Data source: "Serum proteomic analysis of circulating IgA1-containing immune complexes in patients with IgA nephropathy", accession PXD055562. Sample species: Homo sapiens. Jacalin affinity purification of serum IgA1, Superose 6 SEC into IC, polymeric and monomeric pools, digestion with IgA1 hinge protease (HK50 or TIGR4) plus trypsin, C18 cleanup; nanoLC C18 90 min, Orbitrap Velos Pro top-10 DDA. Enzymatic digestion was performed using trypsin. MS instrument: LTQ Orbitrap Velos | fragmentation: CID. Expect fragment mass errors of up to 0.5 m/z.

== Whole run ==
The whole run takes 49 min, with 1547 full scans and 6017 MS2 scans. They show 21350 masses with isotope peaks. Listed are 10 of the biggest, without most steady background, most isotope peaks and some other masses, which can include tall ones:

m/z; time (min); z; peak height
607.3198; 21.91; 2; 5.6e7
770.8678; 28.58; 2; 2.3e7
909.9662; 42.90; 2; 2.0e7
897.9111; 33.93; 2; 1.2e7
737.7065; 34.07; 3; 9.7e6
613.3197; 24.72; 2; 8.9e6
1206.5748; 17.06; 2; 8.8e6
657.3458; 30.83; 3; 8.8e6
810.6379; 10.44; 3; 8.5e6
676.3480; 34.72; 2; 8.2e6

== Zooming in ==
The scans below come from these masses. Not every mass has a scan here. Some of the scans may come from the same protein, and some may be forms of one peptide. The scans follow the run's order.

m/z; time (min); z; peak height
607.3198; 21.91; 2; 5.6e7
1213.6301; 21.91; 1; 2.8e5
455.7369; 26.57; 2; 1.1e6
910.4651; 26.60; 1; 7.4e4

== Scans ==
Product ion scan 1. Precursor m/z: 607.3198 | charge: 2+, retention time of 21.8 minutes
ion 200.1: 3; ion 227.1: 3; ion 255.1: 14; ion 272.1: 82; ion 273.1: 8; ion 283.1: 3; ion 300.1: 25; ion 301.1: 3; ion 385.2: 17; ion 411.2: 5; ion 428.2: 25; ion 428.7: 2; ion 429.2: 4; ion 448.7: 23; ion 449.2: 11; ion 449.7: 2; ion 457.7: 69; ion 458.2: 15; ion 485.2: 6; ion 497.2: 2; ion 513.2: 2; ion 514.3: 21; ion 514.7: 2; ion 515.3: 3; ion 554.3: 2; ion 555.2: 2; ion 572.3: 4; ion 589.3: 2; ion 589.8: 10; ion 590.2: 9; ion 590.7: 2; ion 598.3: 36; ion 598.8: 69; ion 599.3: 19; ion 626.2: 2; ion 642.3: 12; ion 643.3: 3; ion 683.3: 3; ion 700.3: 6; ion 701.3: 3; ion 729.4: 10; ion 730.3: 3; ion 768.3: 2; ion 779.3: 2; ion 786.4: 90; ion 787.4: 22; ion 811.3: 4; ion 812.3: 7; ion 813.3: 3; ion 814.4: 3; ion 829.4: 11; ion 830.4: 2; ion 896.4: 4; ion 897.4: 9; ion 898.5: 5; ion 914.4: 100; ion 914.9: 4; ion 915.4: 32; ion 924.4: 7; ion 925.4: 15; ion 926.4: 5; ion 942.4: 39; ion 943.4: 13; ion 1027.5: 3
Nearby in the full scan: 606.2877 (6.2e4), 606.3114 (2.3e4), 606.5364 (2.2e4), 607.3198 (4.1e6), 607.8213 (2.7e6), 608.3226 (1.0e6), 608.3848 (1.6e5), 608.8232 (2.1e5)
Leading candidate: WLQGSQELPR
Confidence in the match: 0.99
Could also be: none found
Protein: Immunoglobulin heavy constant alpha 1 (IGHA1, P01876) (or a close relative)
Interpreted peaks: [(914.4, "y8"), (786.4, "y7"), (272.1, "y2 or a2"), (457.7, "y8++"), (942.4, "b8"), (598.3, "precursor-H2O++"), (428.2, "b3"), (300.1, "b2"), (448.7, "y8-H2O++"), (787.4, "y7 13C"), (514.3, "y4"), (385.2, "y3"), (925.4, "b8-NH3"), (255.1, "y2-NH3"), (943.4, "b8 13C"), (642.3, "y5"), (829.4, "b7"), (729.4, "y6"), (897.4, "y8-NH3"), (924.4, "b8-H2O"), (812.3, "b7-NH3"), (485.2, "b4"), (700.3, "b6"), (898.5, "y8-NH3 13C"), (411.2, "b3-NH3"), (926.4, "b8-NH3 13C"), (572.3, "b5"), (896.4, "y8-H2O"), (811.3, "b7-H2O"), (1027.5, "y9"), (643.3, "y5 13C"), (730.3, "y6 13C"), (701.3, "b6 13C"), (283.1, "b2-NH3"), (813.3, "b7-NH3 13C"), (683.3, "b6-NH3"), (555.2, "b5-NH3"), (830.4, "b7 13C"), (768.3, "y7-H2O"), (497.2, "y4-NH3"), (554.3, "b5-H2O")]

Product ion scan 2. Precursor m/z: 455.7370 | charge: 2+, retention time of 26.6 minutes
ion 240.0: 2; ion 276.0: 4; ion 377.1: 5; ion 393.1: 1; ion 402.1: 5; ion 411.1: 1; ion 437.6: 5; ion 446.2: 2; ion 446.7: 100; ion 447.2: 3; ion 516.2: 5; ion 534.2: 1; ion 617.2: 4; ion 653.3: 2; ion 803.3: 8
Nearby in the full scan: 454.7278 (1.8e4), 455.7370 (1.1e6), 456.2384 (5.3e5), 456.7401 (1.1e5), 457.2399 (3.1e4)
Leading candidate: EKYLTWA
Confidence in the match: 0.99
Could also be: none found
Protein: Immunoglobulin heavy constant alpha 1 (IGHA1, P01876) (or a close relative)
Interpreted peaks: [(446.7, "precursor-H2O++"), (803.3, "b6-H2O"), (377.1, "y3"), (516.2, "b4-H2O"), (617.2, "b5-H2O"), (276.0, "y2"), (240.0, "b2-H2O"), (534.2, "b4"), (393.1, "a3")]

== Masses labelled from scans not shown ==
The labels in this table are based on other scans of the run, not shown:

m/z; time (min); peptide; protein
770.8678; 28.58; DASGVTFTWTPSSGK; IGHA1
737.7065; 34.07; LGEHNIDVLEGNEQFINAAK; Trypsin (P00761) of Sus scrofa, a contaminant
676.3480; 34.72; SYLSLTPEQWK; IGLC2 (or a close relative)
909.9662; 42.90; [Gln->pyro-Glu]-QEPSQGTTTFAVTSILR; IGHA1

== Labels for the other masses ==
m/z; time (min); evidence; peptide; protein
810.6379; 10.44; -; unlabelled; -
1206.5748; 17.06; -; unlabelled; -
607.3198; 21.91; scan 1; WLQGSQELPR; IGHA1 (or a close relative)
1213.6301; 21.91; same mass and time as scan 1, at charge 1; WLQGSQELPR; IGHA1 (or a close relative)
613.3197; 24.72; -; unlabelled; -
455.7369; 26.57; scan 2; EKYLTWA; IGHA1 (or a close relative)
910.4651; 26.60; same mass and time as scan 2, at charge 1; EKYLTWA; IGHA1 (or a close relative)
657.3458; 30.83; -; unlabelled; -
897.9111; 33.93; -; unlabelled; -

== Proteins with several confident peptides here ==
- Scans 1 and 2: 2 peptides of Immunoglobulin heavy constant alpha 1 (IGHA1, P01876). These scans cover residues 264-280 of its 398 residues. Each could also come from a close relative.